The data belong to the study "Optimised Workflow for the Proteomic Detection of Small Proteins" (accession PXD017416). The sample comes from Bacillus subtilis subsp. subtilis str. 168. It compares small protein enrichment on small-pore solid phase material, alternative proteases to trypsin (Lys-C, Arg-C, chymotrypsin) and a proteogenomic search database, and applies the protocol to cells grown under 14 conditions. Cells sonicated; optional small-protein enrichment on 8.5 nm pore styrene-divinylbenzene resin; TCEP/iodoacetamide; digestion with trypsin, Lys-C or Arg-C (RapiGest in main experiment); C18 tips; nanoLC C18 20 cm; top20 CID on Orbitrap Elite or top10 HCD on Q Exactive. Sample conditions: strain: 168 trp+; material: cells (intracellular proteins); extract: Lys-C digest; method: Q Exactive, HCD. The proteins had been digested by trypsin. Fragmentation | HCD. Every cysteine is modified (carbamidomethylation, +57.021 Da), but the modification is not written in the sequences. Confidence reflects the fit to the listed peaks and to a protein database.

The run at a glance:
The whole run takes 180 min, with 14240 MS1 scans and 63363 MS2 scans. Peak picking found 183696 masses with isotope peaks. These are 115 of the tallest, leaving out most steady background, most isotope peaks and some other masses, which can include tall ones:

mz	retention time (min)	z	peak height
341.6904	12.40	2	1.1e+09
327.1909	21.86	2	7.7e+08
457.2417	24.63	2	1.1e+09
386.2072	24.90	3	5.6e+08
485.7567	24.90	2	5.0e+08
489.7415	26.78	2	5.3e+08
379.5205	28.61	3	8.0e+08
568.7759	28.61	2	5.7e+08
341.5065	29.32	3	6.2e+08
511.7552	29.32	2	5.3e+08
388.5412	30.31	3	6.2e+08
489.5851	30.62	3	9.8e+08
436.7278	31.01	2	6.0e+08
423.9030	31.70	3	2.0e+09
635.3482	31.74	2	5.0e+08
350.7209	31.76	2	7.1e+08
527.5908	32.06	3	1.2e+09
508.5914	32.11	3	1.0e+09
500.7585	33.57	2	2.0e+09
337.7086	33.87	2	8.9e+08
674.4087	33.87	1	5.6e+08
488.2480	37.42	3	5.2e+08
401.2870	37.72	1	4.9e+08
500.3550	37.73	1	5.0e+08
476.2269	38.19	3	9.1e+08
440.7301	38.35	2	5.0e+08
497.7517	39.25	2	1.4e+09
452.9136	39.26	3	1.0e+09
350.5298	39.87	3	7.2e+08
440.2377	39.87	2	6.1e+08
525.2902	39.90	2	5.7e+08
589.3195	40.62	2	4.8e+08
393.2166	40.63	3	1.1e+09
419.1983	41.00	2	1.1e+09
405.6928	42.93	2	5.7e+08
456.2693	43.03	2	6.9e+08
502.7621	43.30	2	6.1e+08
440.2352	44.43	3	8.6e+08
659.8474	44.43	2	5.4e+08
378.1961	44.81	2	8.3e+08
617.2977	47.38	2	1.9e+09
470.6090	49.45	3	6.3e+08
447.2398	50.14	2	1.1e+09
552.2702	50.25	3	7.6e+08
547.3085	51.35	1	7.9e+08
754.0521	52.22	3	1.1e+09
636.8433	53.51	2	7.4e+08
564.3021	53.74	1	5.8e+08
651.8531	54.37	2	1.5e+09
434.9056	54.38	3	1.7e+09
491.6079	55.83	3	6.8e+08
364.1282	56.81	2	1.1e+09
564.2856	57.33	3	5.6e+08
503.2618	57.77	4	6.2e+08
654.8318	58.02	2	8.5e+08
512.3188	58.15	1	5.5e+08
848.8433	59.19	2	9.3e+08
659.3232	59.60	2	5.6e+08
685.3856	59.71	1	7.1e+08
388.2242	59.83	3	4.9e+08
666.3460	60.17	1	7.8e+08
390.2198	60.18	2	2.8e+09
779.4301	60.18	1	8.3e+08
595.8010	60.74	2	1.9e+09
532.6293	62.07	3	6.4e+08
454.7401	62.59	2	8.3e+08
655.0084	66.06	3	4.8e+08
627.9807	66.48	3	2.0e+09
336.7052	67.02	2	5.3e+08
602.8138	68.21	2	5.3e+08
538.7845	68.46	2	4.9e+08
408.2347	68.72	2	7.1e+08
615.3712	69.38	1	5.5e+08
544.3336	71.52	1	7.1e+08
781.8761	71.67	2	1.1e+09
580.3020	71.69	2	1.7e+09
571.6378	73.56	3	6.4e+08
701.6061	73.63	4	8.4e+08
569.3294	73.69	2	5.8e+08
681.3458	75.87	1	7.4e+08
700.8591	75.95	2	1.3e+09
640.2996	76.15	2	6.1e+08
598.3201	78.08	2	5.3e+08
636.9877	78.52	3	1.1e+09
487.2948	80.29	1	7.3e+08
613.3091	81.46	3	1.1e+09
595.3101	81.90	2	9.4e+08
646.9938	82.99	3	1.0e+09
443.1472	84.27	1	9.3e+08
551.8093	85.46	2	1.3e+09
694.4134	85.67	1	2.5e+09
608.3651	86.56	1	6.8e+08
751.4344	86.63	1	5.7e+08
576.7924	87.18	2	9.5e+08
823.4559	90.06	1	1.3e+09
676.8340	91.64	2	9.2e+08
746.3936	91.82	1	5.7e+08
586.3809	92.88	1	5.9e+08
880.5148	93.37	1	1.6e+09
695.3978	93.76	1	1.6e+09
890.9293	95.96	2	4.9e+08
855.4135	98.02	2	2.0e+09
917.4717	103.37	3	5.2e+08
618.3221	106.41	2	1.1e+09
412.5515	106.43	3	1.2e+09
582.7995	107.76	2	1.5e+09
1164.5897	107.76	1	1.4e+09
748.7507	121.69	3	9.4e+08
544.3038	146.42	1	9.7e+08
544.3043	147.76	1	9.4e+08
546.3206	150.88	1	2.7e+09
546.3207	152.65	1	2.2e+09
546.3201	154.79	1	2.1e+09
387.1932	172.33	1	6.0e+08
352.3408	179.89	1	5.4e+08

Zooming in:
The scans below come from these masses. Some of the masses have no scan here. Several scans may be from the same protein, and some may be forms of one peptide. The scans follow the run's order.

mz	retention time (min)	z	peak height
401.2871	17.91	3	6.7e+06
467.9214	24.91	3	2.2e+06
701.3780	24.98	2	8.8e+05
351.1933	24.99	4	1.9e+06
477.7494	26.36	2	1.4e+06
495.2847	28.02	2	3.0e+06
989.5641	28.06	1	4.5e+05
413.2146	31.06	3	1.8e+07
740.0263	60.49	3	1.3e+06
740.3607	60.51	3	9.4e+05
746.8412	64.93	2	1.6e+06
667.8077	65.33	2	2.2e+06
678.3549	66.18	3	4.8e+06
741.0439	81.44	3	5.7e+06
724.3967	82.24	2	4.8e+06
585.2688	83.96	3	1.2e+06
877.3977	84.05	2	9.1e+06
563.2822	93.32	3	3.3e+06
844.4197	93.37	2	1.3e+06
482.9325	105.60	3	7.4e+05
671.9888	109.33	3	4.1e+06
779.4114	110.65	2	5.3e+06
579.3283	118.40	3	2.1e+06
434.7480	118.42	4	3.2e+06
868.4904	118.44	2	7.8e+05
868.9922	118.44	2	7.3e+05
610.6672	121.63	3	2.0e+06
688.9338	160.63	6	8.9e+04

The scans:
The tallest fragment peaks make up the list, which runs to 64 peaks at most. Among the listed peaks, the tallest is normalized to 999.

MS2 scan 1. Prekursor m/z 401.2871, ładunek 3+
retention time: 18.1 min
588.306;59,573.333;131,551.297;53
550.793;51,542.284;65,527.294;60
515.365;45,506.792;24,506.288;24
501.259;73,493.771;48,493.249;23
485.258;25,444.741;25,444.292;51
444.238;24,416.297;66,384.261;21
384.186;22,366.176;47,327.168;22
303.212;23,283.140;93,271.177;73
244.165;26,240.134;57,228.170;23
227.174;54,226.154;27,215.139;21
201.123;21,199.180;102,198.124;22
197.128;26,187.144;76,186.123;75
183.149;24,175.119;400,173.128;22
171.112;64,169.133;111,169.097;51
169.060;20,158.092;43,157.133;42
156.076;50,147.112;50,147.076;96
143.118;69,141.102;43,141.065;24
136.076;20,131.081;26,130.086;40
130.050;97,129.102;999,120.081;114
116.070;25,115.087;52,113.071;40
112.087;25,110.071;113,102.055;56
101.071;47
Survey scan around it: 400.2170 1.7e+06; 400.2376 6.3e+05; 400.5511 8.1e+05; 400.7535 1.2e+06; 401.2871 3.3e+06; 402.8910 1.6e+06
Top candidate: no peptide assigned

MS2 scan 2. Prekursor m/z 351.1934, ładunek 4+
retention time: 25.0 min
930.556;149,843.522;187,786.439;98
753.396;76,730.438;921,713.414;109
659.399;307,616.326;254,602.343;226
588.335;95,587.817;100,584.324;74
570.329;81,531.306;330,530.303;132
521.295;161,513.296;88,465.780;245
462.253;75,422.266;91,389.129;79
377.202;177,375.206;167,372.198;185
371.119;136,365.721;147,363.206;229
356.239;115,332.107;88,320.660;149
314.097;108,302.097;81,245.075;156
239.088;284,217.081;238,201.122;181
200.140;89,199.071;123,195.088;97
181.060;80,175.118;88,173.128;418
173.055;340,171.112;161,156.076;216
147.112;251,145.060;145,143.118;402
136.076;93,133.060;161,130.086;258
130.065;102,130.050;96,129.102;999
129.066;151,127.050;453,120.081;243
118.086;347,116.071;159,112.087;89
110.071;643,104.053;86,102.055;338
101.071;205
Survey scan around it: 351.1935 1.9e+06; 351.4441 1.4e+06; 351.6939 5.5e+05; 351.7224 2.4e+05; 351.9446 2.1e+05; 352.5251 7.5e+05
Top candidate: VAGDESIAKRPMK
Estimated probability: 99%
Identified fragments: 129.102 [y1-H2O] | 730.438 [y6] | 143.118 [a2] | 102.055 [Imm-E] | 531.306 [y4] | 659.399 [y5] | 130.086 [y1-NH3] | 616.326 [y11^2+] | 147.112 [y1] | 465.780 [y8^2+] | 843.522 [y7] | 375.206 [y3] | 171.112 [b2] | 521.295 [y9-H2O^2+] | 930.556 [y8] | 365.721 [y6^2+] | 530.303 [y9^2+] | 356.239 [int AKR] | 713.414 [y6-NH3] | 314.097 [int DES-H2O] | 587.817 [y10^2+] | 422.266 [y7^2+] | 112.087 [Imm-R-NH3] | 200.140 [a3] | 332.107 [int DES] | 513.296 [y4-H2O] | 104.053 [Imm-M] | 302.097 [int GDE] | 389.129 [int GDES]

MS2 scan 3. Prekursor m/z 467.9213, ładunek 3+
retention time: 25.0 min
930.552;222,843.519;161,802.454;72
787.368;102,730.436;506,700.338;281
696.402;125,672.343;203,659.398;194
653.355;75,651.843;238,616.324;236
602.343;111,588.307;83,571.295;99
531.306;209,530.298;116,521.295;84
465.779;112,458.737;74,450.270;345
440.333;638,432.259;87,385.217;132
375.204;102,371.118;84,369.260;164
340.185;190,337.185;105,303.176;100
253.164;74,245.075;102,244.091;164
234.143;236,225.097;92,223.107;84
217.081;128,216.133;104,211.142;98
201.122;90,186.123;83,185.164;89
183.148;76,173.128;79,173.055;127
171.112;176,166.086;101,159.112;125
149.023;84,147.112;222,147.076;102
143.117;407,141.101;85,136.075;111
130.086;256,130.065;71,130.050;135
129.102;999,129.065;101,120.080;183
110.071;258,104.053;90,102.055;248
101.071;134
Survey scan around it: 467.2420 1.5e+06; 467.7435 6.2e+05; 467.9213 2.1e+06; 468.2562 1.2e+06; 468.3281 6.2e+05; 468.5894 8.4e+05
The same neutral mass as scan 2, at another charge and at about the same time. Shared peaks include that scan's y4, y5, y6, y7, y8, y8^2+, y9^2+ and y11^2+.
Top candidate: VAGDESIAKRPMK
Estimated probability: 99%
Identified fragments: 129.102 [y1-H2O] | 730.436 [y6] | 143.117 [a2] | 130.086 [y1-NH3] | 102.055 [Imm-E] | 651.843 [y12^2+] | 616.324 [y11^2+] | 930.552 [y8] | 147.112 [y1] | 531.306 [y4] | 659.398 [y5] | 171.112 [b2] | 244.091 [int AGD] | 843.519 [y7] | 530.298 [y9^2+] | 465.779 [y8^2+] | 375.204 [y3] | 104.053 [Imm-M] | 521.295 [y9-H2O^2+]

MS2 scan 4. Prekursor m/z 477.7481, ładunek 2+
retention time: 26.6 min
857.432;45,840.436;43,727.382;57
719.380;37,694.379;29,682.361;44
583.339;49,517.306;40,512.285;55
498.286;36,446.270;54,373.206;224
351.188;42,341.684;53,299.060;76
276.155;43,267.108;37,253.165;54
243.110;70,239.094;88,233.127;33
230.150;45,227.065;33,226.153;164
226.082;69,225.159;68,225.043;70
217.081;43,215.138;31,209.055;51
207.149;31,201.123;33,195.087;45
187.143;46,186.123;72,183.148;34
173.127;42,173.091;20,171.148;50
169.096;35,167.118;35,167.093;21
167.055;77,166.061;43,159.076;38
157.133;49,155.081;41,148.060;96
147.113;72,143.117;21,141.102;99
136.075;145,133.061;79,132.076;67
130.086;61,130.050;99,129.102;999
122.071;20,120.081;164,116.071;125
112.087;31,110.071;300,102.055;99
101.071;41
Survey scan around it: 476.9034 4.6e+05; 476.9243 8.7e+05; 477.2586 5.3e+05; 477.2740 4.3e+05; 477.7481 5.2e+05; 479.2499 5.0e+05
Top candidate: NQEPLPKE
Estimated probability: 85%
Identified fragments: 373.206 [y3] | 130.050 [y1-H2O] | 102.055 [Imm-E] | 148.060 [y1] | 243.110 [b2] | 226.082 [b2-NH3] | 583.339 [y5] | 840.436 [y7] | 276.155 [y2] | 101.071 [Imm-Q] | 694.379 [y6-H2O]

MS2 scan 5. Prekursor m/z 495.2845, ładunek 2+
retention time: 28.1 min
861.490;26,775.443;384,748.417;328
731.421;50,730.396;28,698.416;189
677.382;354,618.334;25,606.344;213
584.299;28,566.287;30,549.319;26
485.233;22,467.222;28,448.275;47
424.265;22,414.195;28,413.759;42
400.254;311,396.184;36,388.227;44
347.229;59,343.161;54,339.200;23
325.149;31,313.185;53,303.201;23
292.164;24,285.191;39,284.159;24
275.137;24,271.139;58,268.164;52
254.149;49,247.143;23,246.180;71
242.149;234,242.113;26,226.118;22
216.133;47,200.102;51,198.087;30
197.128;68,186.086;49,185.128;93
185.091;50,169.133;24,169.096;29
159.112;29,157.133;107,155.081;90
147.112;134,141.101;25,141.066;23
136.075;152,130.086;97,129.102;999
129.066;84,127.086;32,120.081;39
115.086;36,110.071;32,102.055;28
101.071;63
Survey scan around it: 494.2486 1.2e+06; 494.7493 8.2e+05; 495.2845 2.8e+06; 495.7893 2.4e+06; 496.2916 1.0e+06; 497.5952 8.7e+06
Top candidate: GALAAGTTTVK
Estimated probability: 99%
Identified fragments: 129.102 [y1-H2O] | 677.382 [y7] | 748.417 [y8] | 242.149 [b3] | 606.344 [y6] | 147.112 [y1] | 130.086 [y1-NH3] | 129.066 [b2] | 246.180 [y2] | 101.071 [a2] | 347.229 [y3] | 313.185 [b4] | 200.102 [int AAG] | 448.275 [y4] | 285.191 [a4] | 549.319 [y5]

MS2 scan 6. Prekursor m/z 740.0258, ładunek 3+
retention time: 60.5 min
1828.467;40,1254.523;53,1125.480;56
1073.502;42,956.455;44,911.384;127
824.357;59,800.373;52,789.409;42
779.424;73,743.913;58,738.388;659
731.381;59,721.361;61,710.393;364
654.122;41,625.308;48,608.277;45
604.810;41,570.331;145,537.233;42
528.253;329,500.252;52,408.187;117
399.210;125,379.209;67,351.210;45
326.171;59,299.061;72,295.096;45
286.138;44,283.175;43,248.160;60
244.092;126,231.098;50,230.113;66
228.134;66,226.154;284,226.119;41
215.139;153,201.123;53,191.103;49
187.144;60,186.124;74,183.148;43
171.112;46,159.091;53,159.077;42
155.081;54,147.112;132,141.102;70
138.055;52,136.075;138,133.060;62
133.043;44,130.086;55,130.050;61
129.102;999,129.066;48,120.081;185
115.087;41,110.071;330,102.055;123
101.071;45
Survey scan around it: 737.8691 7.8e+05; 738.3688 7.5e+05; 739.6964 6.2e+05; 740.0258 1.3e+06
Top candidate: RNQEPLPKEDVSTWECTK isolated at M+1
Estimated probability: 99%
Identified fragments: 129.102 [y1-H2O] | 738.388 [b6] | 710.393 [a6] | 528.253 [b4] | 147.112 [y1] | 911.384 [y7] | 399.210 [b3] | 102.055 [Imm-E] | 408.187 [y3] | 721.361 [b6-NH3] | 248.160 [y2] | 824.357 [y6] | 1125.480 [y9] | 130.086 [y1-NH3] | 159.091 [Imm-W] | 1254.523 [y10] | 500.252 [a4] | 191.103 [b3-H2O^2+] | 625.308 [b5] | 608.277 [b5-NH3] | 101.071 [Imm-Q] | 133.043 [Imm-C(cam)] | 537.233 [y4]

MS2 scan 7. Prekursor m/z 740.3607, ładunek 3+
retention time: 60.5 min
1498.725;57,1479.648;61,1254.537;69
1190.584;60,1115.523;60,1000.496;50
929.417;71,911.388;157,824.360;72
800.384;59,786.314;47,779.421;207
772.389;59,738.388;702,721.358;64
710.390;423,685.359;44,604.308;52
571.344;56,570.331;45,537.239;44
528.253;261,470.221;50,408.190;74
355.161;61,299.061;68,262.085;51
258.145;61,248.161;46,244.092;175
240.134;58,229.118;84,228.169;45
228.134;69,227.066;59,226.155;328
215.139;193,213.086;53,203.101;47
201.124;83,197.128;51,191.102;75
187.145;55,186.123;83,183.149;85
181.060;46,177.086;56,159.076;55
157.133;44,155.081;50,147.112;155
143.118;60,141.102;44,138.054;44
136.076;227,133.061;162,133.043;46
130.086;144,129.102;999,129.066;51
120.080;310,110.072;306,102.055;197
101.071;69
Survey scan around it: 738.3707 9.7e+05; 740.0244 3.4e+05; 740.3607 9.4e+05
Top candidate: RNQEPLPKEDVSTWECTK isolated at M+2
Estimated probability: 99%
Identified fragments: 129.102 [y1-H2O] | 738.388 [b6] | 710.390 [a6] | 528.253 [b4] | 102.055 [Imm-E] | 911.388 [y7] | 147.112 [y1] | 130.086 [y1-NH3] | 191.102 [b3-H2O^2+] | 408.190 [y3] | 824.360 [y6] | 101.071 [Imm-Q] | 1254.537 [y10] | 721.358 [b6-NH3] | 355.161 [int QEP] | 1190.584 [b10-NH3] | 604.308 [b10^2+] | 470.221 [int PKED] | 133.043 [Imm-C(cam)] | 248.161 [y2] | 537.239 [y4]

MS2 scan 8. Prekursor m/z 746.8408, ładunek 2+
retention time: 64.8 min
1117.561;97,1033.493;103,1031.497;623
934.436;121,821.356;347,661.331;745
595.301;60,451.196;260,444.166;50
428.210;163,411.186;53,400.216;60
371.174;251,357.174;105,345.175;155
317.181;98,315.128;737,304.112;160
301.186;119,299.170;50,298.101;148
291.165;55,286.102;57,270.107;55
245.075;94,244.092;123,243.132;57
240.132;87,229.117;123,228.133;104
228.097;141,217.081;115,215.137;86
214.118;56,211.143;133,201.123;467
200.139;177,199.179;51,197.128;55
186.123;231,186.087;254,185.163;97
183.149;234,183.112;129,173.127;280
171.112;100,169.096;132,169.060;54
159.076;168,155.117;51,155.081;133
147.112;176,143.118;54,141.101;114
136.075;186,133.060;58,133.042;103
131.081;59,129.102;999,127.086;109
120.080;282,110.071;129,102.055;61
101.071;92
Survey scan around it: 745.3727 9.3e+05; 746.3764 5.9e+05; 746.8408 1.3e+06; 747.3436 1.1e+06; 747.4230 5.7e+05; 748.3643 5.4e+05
Top candidate: ASSDTPLCPLCGSK
Estimated probability: 99%
Identified fragments: 129.102 [y1-H2O] | 661.331 [y6] | 1031.497 [y9] | 821.356 [y7] | 451.196 [y4] | 371.174 [int PLC] | 147.112 [y1] | 159.076 [b2] | 304.112 [int SDT] | 228.097 [b3-H2O] | 934.436 [y8] | 133.042 [Imm-C(cam)] | 131.081 [a2] | 286.102 [int SDT-H2O] | 291.165 [y3] | 411.186 [y7^2+] | 444.166 [b5-H2O]

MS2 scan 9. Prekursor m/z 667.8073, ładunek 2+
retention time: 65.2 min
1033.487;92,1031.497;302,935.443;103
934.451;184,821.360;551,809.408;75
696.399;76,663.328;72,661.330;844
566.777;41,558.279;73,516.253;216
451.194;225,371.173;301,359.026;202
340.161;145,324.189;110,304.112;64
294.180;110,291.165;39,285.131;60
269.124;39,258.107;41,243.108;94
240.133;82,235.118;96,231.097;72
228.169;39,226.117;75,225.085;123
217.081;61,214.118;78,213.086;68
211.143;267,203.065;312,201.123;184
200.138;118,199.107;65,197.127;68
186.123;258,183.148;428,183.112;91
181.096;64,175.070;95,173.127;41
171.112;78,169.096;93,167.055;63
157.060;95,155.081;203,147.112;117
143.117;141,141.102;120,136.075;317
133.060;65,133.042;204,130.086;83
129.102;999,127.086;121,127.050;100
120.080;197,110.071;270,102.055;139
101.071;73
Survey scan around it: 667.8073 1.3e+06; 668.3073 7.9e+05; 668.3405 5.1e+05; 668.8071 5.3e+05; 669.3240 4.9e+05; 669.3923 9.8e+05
Relative to scan 8, this peptide measures about 158.07 Da lighter. Shared peaks include scan 8's y1, y3, y4, y6, y7, y8 and y9.
Top candidate: SDTPLCPLCGSK
Estimated probability: 99%
Identified fragments: 129.102 [y1-H2O] | 661.330 [y6] | 821.360 [y7] | 203.065 [b2] | 1031.497 [y9] | 371.173 [int PLC] | 451.194 [y4] | 516.253 [y9^2+] | 133.042 [Imm-C(cam)] | 934.451 [y8] | 147.112 [y1] | 175.070 [a2] | 130.086 [y1-NH3] | 304.112 [b3] | 566.777 [y10^2+] | 291.165 [y3]

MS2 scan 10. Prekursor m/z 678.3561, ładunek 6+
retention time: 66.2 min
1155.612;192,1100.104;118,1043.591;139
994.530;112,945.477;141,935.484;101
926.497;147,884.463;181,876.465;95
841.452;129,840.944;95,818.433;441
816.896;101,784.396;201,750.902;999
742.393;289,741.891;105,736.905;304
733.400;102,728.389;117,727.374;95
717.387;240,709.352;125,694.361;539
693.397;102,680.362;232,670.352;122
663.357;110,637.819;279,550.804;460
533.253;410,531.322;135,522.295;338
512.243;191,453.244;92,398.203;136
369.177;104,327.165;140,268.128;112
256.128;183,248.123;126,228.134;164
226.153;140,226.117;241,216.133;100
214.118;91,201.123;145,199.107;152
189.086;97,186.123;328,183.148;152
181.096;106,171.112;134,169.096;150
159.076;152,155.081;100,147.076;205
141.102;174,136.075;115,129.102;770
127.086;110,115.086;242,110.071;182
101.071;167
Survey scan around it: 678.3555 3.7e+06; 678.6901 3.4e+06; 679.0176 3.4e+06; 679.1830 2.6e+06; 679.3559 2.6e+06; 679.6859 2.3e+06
Top candidate: EPESLLDVGNSGTTIRLM(+15.99)LGILAGRPFYSAVAGDESIAK isolated at M+1
Estimated probability: 55%
Identified fragments: 129.102 [y1-H2O] | 199.107 [a2] | 926.497 [y18^2+] | 201.123 [y2-NH3] | 136.075 [Imm-Y]

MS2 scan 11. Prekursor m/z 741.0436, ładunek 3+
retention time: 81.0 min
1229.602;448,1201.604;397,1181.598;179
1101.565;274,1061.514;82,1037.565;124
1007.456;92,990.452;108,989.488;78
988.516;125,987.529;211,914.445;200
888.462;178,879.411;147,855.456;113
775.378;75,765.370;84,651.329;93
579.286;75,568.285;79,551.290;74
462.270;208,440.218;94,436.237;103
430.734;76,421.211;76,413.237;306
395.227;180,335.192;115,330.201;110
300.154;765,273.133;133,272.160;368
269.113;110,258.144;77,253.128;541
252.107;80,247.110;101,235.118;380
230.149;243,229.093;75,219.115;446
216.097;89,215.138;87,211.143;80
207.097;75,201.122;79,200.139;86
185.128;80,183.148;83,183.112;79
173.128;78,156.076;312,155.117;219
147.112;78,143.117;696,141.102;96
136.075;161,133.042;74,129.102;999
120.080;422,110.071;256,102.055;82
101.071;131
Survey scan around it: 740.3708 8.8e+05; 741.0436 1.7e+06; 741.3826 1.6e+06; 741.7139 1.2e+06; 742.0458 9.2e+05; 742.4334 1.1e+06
Top candidate: M(+15.99)VDGIRSLVNLQNNSQTKTS
Estimated probability: 99%
Identified fragments: 219.115 [a2] | 1101.565 [b10] | 987.529 [b9] | 888.462 [b8] | 879.411 [y8] | 101.071 [Imm-Q] | 1037.565 [y19^2+] | 335.192 [y3] | 990.452 [y9-NH3] | 436.237 [y4] | 247.110 [b2] | 440.218 [y8^2+] | 651.329 [y6] | 1007.456 [y9] | 765.370 [y7] | 183.112 [b2-CH4SO] | 207.097 [y2] | 775.378 [b7] | 551.290 [b10^2+]

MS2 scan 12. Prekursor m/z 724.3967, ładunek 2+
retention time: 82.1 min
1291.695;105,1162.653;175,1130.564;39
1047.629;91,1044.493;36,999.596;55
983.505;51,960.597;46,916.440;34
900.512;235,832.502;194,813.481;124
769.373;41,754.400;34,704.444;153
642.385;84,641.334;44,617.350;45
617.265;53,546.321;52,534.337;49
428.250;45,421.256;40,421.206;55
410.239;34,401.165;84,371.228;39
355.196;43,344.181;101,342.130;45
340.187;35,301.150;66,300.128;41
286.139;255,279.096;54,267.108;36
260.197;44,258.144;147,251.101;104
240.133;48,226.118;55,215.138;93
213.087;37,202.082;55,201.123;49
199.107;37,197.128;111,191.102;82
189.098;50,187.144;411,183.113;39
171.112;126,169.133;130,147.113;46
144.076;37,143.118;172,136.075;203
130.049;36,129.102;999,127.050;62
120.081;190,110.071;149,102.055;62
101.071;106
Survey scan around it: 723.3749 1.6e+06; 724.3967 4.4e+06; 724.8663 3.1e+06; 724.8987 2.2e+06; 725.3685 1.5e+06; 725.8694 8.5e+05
Top candidate: GIDYVSPVASAQIK
Estimated probability: 99%
Identified fragments: 129.102 [y1-H2O] | 286.139 [b3] | 900.512 [y9] | 136.075 [Imm-Y] | 1162.653 [y11] | 143.118 [a2] | 258.144 [a3] | 171.112 [b2] | 813.481 [y8] | 101.071 [Imm-Q] | 999.596 [y10] | 546.321 [y5] | 147.113 [y1] | 260.197 [y2] | 355.196 [int SPVA] | 371.228 [y3-NH3]

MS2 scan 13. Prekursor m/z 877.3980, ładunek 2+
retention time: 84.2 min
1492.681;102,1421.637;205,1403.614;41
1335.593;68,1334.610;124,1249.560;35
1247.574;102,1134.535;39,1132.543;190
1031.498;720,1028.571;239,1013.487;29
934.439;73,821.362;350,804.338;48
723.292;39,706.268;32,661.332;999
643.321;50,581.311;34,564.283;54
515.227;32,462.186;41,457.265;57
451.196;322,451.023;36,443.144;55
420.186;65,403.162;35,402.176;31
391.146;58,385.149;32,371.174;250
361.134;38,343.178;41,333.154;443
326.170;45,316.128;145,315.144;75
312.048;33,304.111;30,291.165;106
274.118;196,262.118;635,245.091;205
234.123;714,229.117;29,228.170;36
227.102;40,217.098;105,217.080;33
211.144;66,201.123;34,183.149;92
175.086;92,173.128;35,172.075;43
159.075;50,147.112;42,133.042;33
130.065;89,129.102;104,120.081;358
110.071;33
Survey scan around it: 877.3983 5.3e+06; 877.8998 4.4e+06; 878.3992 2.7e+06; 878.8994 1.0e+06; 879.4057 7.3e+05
Relative to scan 8, this peptide measures about 261.11 Da heavier. Recurring here: that scan's y1, y3, y4, y6, y7, y8 and y9. Shifted by that mass: that scan's b2 to 420.186 (b4 here).
Top candidate: NFASSDTPLCPLCGSK
Estimated probability: 99%
Identified fragments: 661.332 [y6] | 1031.498 [y9] | 234.123 [a2] | 262.118 [b2] | 333.154 [b3] | 120.081 [Imm-F] | 821.362 [y7] | 451.196 [y4] | 371.174 [int PLC] | 1421.637 [y13] | 245.091 [b2-NH3] | 1132.543 [y10] | 316.128 [b3-NH3] | 1334.610 [y12] | 291.165 [y3] | 129.102 [y1-H2O] | 1492.681 [y14] | 1247.574 [y11] | 183.149 [int PL-CO] | 315.144 [b3-H2O] | 934.439 [y8] | 211.144 [int PL] | 420.186 [b4] | 391.146 [int SSDT] | 564.283 [y5] | 643.321 [y6-H2O] | 159.075 [int AS] | 804.338 [y7-NH3] | 147.112 [y1] | 1403.614 [y13-H2O] | 723.292 [b7] | 361.134 [int ASSD] | 403.162 [b4-NH3] | 581.311 [int PLCPL] | 133.042 [Imm-C(cam)] | 217.080 [int DT] | 515.227 [int PLCGS] | 706.268 [b7-NH3] | 402.176 [b4-H2O] | 304.111 [int SDT] | 1013.487 [y9-H2O]

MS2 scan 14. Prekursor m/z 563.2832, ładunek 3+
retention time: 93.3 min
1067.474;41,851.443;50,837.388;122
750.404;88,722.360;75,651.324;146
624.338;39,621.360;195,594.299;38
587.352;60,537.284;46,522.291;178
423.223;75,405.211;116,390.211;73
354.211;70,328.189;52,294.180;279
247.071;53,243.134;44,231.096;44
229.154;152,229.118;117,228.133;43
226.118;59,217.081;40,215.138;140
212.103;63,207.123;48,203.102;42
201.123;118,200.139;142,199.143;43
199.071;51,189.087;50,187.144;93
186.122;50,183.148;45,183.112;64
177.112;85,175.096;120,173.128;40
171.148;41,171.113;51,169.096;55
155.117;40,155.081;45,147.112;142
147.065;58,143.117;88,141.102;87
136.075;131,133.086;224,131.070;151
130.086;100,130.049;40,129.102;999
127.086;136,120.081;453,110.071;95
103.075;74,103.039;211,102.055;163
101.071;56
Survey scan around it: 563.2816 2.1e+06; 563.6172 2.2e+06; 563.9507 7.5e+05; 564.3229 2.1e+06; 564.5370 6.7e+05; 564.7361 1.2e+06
Top candidate: KGGFFGGADTEVVEFK
Estimated probability: 99%
Identified fragments: 129.102 [y1-H2O] | 120.081 [Imm-F] | 294.180 [y2] | 621.360 [y5] | 522.291 [y4] | 102.055 [Imm-E] | 651.324 [b7] | 147.112 [y1] | 837.388 [b9] | 405.211 [y3-H2O] | 130.086 [y1-NH3] | 750.404 [y6] | 722.360 [b8] | 423.223 [y3] | 390.211 [b4] | 226.118 [b3-NH3] | 169.096 [b2-NH3] | 328.189 [int EVV] | 851.443 [y7] | 186.122 [b2] | 537.284 [b5] | 1067.474 [b11] | 594.299 [b6]

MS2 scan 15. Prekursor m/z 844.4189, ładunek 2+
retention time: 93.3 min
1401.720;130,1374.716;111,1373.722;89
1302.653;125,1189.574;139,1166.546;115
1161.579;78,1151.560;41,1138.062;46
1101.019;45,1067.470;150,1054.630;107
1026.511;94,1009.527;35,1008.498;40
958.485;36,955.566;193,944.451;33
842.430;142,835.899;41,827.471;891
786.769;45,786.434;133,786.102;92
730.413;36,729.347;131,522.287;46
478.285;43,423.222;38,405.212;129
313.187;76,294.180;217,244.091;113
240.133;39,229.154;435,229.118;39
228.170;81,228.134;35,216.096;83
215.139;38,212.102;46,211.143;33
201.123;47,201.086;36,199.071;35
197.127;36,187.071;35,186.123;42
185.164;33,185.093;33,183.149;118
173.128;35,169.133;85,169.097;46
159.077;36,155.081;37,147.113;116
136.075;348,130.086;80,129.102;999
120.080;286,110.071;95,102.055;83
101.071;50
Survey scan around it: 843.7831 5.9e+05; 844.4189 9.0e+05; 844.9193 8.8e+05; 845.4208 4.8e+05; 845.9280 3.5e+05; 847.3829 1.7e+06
The same neutral mass as scan 14, at another charge and at about the same time. Recurring here: that scan's b2, b11, y1, y2, y3 and y4.
Top candidate: KGGFFGGADTEVVEFK
Estimated probability: 90%
Identified fragments: 129.102 [y1-H2O] | 120.080 [Imm-F] | 294.180 [y2] | 1067.470 [b11] | 405.212 [y3-H2O] | 147.113 [y1] | 1166.546 [b12] | 102.055 [Imm-E] | 130.086 [y1-NH3] | 522.287 [y4] | 169.097 [b2-NH3] | 186.123 [b2] | 1151.560 [y11] | 835.899 [parent-NH3^2+] | 423.222 [y3]

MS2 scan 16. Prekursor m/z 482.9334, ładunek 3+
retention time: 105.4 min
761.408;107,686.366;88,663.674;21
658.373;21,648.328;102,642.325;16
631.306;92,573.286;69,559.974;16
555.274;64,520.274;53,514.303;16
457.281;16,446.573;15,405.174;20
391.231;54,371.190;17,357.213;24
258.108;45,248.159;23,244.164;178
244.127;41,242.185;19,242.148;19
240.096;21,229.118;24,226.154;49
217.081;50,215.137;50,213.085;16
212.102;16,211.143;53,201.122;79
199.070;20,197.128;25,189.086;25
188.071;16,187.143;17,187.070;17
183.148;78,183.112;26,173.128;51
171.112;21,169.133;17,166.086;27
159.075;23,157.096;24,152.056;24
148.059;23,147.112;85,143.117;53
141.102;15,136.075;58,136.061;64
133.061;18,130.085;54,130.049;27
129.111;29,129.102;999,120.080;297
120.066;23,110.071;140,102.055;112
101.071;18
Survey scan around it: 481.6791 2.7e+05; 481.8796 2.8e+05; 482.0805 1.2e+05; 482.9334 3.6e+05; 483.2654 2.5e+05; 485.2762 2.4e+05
Top candidate: KDLESIIQEFPK
Estimated probability: 99%
Identified fragments: 129.102 [y1-H2O] | 120.080 [Imm-F] | 244.164 [y2] | 102.055 [Imm-E] | 761.408 [y6] | 648.328 [y5] | 631.306 [y5-NH3] | 686.366 [b6] | 147.112 [y1] | 573.286 [b5] | 555.274 [b5-H2O] | 391.231 [y3] | 130.085 [y1-NH3] | 520.274 [y4] | 226.154 [y2-H2O] | 244.127 [b2] | 357.213 [b3] | 658.373 [a6] | 405.174 [int QEF] | 101.071 [Imm-Q] | 371.190 [int IQE] | 642.325 [b11-NH3^2+]

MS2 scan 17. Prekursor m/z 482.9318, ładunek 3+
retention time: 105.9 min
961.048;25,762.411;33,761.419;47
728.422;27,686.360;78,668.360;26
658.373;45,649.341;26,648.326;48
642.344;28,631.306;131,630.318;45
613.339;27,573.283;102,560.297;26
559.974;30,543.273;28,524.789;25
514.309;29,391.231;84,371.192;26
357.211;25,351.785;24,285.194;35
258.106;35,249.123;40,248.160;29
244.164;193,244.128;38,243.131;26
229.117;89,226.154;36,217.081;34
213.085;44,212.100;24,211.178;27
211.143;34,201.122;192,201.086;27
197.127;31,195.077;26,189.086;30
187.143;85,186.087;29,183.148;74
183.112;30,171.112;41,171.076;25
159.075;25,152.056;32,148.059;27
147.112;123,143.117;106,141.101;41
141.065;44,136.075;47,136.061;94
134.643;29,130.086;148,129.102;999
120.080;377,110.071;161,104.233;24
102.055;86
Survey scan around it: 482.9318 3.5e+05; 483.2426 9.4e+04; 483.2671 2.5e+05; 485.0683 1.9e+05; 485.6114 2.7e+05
Same precursor as scan 16. Recurring here: that scan's b3, b5, b6, y1, y2, y3, y5 and y6.
Top candidate: KDLESIIQEFPK
Estimated probability: 99%
Identified fragments: 129.102 [y1-H2O] | 120.080 [Imm-F] | 244.164 [y2] | 130.086 [y1-NH3] | 631.306 [y5-NH3] | 147.112 [y1] | 573.283 [b5] | 102.055 [Imm-E] | 391.231 [y3] | 686.360 [b6] | 648.326 [y5] | 761.419 [y6] | 658.373 [a6] | 630.318 [y5-H2O] | 244.128 [b2] | 226.154 [y2-H2O] | 668.360 [b6-H2O] | 371.192 [int IQE] | 357.211 [b3]

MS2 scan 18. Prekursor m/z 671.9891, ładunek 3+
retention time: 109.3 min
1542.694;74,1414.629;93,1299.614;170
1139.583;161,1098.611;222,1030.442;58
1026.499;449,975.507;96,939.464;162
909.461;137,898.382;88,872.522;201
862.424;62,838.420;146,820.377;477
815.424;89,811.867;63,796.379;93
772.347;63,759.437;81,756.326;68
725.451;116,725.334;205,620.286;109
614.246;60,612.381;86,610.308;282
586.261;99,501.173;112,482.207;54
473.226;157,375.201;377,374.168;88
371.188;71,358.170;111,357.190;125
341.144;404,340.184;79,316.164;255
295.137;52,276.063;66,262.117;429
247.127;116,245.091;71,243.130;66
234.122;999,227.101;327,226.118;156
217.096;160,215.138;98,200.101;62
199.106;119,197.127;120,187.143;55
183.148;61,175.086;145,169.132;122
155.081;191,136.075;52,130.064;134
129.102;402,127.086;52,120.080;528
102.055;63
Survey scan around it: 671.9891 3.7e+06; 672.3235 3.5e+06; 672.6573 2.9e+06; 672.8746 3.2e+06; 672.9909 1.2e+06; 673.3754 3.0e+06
Top candidate: NFLPGADCLSTIDCFRK
Estimated probability: 99%
Identified fragments: 234.122 [a2] | 120.080 [Imm-F] | 820.377 [y14^2+] | 1026.499 [y8] | 262.117 [b2] | 341.144 [int PGAD] | 129.102 [y1-H2O] | 375.201 [b3] | 610.308 [y4] | 725.334 [y5] | 155.081 [int PG] | 1299.614 [y10] | 939.464 [y7] | 1139.583 [y9] | 226.118 [int PGA] | 838.420 [y6] | 357.190 [b3-H2O] | 197.127 [int TI-H2O] | 501.173 [int PGADC] | 358.170 [b3-NH3] | 215.138 [int TI] | 1414.629 [y11] | 1542.694 [y13] | 245.091 [b2-NH3] | 276.063 [int DC] | 811.867 [y14-NH3^2+] | 187.143 [int TI-CO] | 127.086 [int PG-CO]

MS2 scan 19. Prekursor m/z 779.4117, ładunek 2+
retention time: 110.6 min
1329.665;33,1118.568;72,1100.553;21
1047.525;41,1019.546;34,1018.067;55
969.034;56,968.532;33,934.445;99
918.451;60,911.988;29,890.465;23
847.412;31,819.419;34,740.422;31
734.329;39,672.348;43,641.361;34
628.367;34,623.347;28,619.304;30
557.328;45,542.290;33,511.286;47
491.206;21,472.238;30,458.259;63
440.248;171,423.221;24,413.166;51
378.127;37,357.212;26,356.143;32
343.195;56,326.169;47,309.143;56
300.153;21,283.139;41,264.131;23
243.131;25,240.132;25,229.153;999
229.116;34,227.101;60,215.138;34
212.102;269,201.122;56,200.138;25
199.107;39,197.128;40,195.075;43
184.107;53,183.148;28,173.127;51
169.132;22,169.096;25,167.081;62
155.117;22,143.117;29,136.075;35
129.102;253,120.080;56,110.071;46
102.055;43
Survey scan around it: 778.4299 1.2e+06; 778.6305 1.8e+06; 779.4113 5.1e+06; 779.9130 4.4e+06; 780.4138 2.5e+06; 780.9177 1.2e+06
Top candidate: SIKEVDFDIAPNPL
Estimated probability: 99%
Identified fragments: 229.153 [y2] | 212.102 [int PN] | 440.248 [y4] | 934.445 [b8] | 1118.568 [b10] | 458.259 [b4] | 201.122 [b2] | 343.195 [y3] | 120.080 [Imm-F] | 184.107 [int PN-CO] | 173.127 [a2] | 326.169 [y3-NH3] | 511.286 [y5] | 557.328 [b5] | 102.055 [Imm-E] | 672.348 [b6] | 283.139 [int APN] | 1047.525 [b9] | 378.127 [int DFD] | 229.116 [int EV] | 819.419 [b7] | 1329.665 [b12] | 472.238 [int KEVD] | 357.212 [int KEV] | 169.096 [int AP] | 423.221 [y4-NH3] | 1100.553 [y10] | 300.153 [int DIA]

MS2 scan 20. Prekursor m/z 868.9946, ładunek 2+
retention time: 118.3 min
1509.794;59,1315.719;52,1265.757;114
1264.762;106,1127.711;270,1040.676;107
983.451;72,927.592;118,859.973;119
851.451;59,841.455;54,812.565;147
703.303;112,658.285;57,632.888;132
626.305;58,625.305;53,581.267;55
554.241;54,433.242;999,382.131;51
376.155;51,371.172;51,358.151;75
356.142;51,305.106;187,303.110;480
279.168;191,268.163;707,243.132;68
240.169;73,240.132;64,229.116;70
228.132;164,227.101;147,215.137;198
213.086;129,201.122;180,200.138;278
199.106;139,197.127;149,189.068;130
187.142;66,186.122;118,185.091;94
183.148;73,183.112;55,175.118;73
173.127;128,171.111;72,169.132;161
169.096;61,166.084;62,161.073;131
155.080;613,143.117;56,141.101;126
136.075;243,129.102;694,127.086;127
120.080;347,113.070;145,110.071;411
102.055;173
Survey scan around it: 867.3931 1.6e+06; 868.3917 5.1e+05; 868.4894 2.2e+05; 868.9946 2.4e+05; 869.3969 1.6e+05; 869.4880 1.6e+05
Top candidate: NIDEHSLDKIVAILR isolated at M+1
Estimated probability: 85%
Identified fragments: 110.071 [Imm-H] | 200.138 [a2] | 1127.711 [y10] | 102.055 [Imm-E] | 228.132 [b2] | 812.565 [y7] | 632.888 [y11^2+] | 859.973 [parent-NH3^2+] | 927.592 [y8] | 1265.757 [y11 13C] | 1040.676 [y9] | 1264.762 [y11] | 175.118 [y1]

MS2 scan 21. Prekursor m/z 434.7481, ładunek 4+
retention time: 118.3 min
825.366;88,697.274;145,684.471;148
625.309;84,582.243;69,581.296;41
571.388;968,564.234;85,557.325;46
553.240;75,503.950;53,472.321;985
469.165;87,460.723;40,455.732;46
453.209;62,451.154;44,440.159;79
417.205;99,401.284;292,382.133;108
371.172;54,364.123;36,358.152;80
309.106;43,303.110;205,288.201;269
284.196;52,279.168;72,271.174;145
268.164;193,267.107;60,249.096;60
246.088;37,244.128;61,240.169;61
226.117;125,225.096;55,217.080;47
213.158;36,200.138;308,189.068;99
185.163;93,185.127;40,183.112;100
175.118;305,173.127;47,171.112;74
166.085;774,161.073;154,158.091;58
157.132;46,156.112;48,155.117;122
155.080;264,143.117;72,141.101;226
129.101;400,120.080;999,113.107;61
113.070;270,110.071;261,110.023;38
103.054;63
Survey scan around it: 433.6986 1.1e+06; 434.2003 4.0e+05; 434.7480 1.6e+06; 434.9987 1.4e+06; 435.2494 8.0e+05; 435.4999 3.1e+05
Top candidate: NIDEHSLDKIVAILR
Estimated probability: 90%
Identified fragments: 472.321 [y4] | 571.388 [y5] | 200.138 [a2] | 175.118 [y1] | 401.284 [y3] | 288.201 [y2] | 110.071 [Imm-H] | 684.471 [y6] | 271.174 [y2-NH3] | 382.133 [int DEH] | 469.165 [int DEHS] | 453.209 [int HSLD] | 158.091 [y1-NH3] | 284.196 [int IVA] | 364.123 [int DEH-H2O]

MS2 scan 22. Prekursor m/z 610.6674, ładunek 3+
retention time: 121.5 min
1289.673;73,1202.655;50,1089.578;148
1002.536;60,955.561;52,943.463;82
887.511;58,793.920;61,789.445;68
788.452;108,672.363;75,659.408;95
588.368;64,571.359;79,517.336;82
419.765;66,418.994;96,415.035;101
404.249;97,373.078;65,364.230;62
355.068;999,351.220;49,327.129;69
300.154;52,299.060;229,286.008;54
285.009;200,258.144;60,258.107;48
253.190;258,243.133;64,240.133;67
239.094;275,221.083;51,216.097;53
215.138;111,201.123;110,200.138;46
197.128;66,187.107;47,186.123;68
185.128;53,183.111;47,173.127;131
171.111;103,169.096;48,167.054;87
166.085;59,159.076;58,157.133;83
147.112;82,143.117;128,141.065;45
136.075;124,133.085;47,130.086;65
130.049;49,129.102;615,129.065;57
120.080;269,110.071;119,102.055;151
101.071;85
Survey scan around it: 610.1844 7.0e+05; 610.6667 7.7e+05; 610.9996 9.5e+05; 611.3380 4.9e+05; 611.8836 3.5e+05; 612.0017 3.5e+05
Top candidate: IGIEQSLSDVEAALKEK
Estimated probability: 99%
Identified fragments: 129.102 [y1-H2O] | 102.055 [Imm-E] | 1089.578 [y10] | 143.117 [a2] | 788.452 [y7] | 171.111 [b2] | 404.249 [y3] | 659.408 [y6] | 101.071 [Imm-Q] | 147.112 [y1] | 517.336 [y4] | 943.463 [b9] | 1289.673 [y12] | 130.086 [y1-NH3] | 588.368 [y5] | 258.144 [y2-H2O] | 1002.536 [y9] | 887.511 [y8] | 1202.655 [y11]

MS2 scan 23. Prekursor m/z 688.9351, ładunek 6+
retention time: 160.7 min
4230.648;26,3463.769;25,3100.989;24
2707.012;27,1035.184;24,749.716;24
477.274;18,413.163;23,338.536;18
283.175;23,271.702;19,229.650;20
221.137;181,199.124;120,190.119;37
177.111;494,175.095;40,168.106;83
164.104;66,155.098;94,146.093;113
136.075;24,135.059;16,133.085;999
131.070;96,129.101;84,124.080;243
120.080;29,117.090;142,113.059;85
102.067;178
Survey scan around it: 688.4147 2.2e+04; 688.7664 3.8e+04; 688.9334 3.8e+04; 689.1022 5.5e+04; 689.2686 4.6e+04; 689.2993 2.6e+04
Top candidate: no confident match

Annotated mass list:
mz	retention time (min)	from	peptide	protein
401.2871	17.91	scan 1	unassigned	-
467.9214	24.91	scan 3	VAGDESIAKRPMK	aroA
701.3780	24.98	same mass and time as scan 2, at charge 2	VAGDESIAKRPMK	aroA
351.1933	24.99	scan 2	VAGDESIAKRPMK	aroA
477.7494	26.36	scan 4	NQEPLPKE	ydjO
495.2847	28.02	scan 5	GALAAGTTTVK	aroA
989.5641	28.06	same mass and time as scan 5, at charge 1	GALAAGTTTVK	aroA
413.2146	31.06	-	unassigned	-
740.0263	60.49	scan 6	RNQEPLPKEDVSTWECTK isolated at M+1	ydjO
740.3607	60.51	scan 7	RNQEPLPKEDVSTWECTK isolated at M+2	ydjO
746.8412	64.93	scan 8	ASSDTPLCPLCGSK	ydjO
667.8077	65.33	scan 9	SDTPLCPLCGSK	ydjO
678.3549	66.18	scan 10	EPESLLDVGNSGTTIRLM(+15.99)LGILAGRPFYSAVAGDESIAK isolated at M+1 (uncertain)	aroA, if the peptide is right
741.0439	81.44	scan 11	M(+15.99)VDGIRSLVNLQNNSQTKTS	ydjO
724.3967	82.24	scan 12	GIDYVSPVASAQIK	aroA
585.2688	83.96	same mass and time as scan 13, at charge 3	NFASSDTPLCPLCGSK	ydjO
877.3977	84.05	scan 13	NFASSDTPLCPLCGSK	ydjO
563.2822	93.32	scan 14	KGGFFGGADTEVVEFK	yokE
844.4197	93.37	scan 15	KGGFFGGADTEVVEFK	yokE
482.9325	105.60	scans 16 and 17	KDLESIIQEFPK	yokE
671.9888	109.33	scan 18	NFLPGADCLSTIDCFRK	aroA
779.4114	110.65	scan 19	SIKEVDFDIAPNPL	yokE
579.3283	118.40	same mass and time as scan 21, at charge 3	NIDEHSLDKIVAILR	yokE
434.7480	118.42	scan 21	NIDEHSLDKIVAILR	yokE
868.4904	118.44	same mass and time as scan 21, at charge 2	NIDEHSLDKIVAILR	yokE
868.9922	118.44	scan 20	NIDEHSLDKIVAILR isolated at M+1	yokE
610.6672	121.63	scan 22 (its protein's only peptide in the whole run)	IGIEQSLSDVEAALKEK	ykuS (rests on one peptide)
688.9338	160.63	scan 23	unassigned	-

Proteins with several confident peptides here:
- Scans 2, 3, 5, 12 and 18: 4 peptides of 3-phosphoshikimate 1-carboxyvinyltransferase (aroA, P20691). These scans cover residues 29-56, 110-122 and 155-168 of its 428 residues. Scan 10 may belong here too.
- Scans 4, 6, 7, 8, 9, 11 and 13: 6 peptides of Uncharacterized protein YdjO (ydjO, O34759). These scans cover residues 7-24 and 34-69 of its 69 residues.
- Scans 14, 15, 16, 17, 19, 20 and 21: 4 peptides of SPbeta prophage-derived uncharacterized protein YokE (yokE, O32002). These scans cover residues 22-33, 85-114 and 142-156 of its 160 residues.